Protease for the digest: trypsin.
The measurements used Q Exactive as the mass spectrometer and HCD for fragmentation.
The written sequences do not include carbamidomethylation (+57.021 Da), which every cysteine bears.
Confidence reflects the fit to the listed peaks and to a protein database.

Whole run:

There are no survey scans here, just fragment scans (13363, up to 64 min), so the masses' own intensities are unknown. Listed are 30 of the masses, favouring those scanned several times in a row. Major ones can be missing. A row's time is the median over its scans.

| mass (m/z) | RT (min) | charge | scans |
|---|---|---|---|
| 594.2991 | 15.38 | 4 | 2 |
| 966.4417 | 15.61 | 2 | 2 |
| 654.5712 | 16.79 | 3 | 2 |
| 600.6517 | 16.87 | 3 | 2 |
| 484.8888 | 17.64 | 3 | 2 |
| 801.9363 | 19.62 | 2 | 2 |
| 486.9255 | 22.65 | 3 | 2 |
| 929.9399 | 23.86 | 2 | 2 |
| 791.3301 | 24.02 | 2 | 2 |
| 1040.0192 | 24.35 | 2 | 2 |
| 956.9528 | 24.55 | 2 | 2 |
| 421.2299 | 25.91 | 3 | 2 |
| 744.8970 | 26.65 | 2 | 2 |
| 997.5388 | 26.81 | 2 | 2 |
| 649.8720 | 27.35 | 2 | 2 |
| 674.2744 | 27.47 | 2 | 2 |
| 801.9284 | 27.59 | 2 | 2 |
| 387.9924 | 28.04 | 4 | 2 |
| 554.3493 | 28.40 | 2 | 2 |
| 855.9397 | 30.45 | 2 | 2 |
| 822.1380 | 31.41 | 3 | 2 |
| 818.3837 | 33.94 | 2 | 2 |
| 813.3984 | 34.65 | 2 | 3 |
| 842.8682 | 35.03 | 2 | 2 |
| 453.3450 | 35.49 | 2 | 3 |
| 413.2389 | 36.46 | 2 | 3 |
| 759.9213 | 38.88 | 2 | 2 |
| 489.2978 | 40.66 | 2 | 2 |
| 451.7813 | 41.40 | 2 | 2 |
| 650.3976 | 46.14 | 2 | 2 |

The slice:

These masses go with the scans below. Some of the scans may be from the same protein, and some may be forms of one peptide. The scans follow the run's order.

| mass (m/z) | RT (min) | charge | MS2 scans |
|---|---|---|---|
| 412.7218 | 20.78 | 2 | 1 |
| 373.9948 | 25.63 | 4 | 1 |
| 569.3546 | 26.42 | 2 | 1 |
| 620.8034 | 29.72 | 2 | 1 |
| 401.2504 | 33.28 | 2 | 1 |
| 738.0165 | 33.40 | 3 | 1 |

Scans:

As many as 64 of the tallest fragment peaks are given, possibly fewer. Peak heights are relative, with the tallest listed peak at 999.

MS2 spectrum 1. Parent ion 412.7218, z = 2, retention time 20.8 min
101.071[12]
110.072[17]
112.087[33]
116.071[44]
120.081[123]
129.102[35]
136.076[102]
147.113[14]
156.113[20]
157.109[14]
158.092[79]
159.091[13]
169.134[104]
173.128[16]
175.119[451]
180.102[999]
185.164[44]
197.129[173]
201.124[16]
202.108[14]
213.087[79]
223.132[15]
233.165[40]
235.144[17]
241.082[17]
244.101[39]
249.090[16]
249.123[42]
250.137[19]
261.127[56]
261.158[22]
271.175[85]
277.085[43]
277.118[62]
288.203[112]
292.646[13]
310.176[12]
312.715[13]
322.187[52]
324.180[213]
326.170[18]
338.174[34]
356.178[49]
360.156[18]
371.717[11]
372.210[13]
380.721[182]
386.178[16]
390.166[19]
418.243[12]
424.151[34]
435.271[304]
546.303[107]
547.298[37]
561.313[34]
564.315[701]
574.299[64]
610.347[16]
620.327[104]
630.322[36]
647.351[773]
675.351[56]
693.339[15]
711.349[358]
Shortlist: {"LM(ox)GFVGGK": 0.50}
Annotation: 147.113 y(1), 261.158 y(3), 564.315 y(6), 711.349 y(7), 356.178 y(7)^2+, 261.127 b(2), 129.102 y(1)-18, 647.351 y(7)-64, 324.180 y(7)-64^2+, 197.129 b(2)-64, 380.721 precursor-64^2+, 120.081 imm(F)

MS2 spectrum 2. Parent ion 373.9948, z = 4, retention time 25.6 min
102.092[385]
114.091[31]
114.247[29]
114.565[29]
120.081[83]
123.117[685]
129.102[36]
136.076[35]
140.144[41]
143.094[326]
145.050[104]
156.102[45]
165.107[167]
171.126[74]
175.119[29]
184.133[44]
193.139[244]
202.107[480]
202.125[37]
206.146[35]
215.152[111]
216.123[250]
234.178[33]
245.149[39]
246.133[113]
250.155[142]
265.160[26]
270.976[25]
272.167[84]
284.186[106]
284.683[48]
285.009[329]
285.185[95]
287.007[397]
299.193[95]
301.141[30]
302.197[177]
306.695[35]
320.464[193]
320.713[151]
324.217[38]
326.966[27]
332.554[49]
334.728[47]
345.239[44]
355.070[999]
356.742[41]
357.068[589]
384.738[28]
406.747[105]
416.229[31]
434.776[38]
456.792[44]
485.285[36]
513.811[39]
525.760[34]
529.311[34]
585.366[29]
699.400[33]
Shortlist: unidentified

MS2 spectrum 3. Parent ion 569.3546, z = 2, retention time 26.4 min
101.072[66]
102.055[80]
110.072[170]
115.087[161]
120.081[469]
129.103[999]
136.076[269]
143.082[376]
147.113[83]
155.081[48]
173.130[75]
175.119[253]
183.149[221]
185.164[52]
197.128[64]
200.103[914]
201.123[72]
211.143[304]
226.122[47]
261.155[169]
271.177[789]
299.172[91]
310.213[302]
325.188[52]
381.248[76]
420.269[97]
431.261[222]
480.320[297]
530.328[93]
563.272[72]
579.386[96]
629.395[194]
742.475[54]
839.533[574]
Shortlist: {"AQVPLVVAVNK": 0.99}
Annotation: 147.113 y(1), 261.155 y(2), 431.261 y(4), 530.328 y(5), 629.395 y(6), 742.475 y(7), 839.533 y(8), 420.269 y(8)^2+, 200.103 b(2), 299.172 b(3), 129.103 y(1)-18, 271.177 a(3), 183.149 internal-PL-28, 197.128 internal-VP, 211.143 internal-PL, 310.213 internal-VPL, 325.188 internal-QVP, 480.320 internal-PLVVA, 579.386 internal-PLVVAV, 101.072 imm(Q)

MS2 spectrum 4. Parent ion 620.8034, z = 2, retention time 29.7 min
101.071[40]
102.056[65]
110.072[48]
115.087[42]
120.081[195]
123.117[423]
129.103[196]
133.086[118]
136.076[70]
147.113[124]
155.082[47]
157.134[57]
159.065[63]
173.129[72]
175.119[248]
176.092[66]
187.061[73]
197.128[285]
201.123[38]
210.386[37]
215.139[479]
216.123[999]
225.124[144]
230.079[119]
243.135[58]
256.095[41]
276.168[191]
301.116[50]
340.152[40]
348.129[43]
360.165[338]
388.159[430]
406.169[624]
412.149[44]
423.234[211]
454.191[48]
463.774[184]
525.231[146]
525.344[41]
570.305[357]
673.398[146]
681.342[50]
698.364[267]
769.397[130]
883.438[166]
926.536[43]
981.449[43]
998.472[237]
Shortlist: {"ELDNAQFFTR": 0.99}
Annotation: 175.119 y(1), 276.168 y(2), 423.234 y(3), 570.305 y(4), 698.364 y(5), 769.397 y(6), 883.438 y(7), 998.472 y(8), 243.135 b(2), 681.342 y(5)-17, 981.449 y(8)-17, 225.124 b(2)-18, 340.152 b(3)-18, 454.191 b(4)-18, 525.231 b(5)-18, 102.056 a(1), 215.139 a(2), 301.116 internal-DNA, 101.071 imm(Q), 120.081 imm(F)

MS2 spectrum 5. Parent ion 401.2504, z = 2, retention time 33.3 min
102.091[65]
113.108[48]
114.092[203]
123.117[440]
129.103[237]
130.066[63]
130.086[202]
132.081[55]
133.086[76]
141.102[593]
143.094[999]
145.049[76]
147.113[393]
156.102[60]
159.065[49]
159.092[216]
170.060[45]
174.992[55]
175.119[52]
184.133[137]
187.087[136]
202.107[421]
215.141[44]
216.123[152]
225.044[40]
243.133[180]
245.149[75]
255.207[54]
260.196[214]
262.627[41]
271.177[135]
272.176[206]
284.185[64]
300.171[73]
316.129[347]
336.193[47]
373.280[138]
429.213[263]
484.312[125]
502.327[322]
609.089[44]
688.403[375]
Shortlist: {"LM(ox)APLLK": 0.50, "MVTPLIK": 0.15}
More than one peptide fits the precursor and some of the fragments.
Annotation (first sequence): 147.113 y(1), 260.196 y(2), 373.280 y(3), 688.403 y(6), 429.213 b(4), 129.103 y(1)-18, 130.086 y(1)-17, 336.193 y(6)-17^2+

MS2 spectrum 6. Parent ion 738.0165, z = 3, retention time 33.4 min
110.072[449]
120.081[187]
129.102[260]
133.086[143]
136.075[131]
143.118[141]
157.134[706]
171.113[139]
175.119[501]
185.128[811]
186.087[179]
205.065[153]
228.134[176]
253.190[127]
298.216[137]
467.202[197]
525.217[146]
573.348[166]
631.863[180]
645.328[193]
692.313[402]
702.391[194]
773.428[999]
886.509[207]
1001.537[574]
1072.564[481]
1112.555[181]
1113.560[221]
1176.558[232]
Shortlist: {"ANSGHPGAPM(ox)GM(ox)ADIAEVLWR": 0.99}
Annotation: 175.119 y(1), 573.348 y(4), 702.391 y(5), 773.428 y(6), 886.509 y(7), 1001.537 y(8), 1072.564 y(9), 186.087 b(2), 467.202 b(5), 692.313 b(8), 157.134 internal-IA-28, 185.128 internal-IA, 205.065 internal-M(ox)G, 110.072 imm(H)

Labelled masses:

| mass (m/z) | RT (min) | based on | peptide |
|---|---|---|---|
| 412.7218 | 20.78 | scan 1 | LM(ox)GFVGGK (only a guess) |
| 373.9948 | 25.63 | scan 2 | unknown |
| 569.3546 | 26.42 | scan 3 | AQVPLVVAVNK |
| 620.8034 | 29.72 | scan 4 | ELDNAQFFTR |
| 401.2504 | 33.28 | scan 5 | LM(ox)APLLK (only a guess) |
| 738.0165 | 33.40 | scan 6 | ANSGHPGAPM(ox)GM(ox)ADIAEVLWR |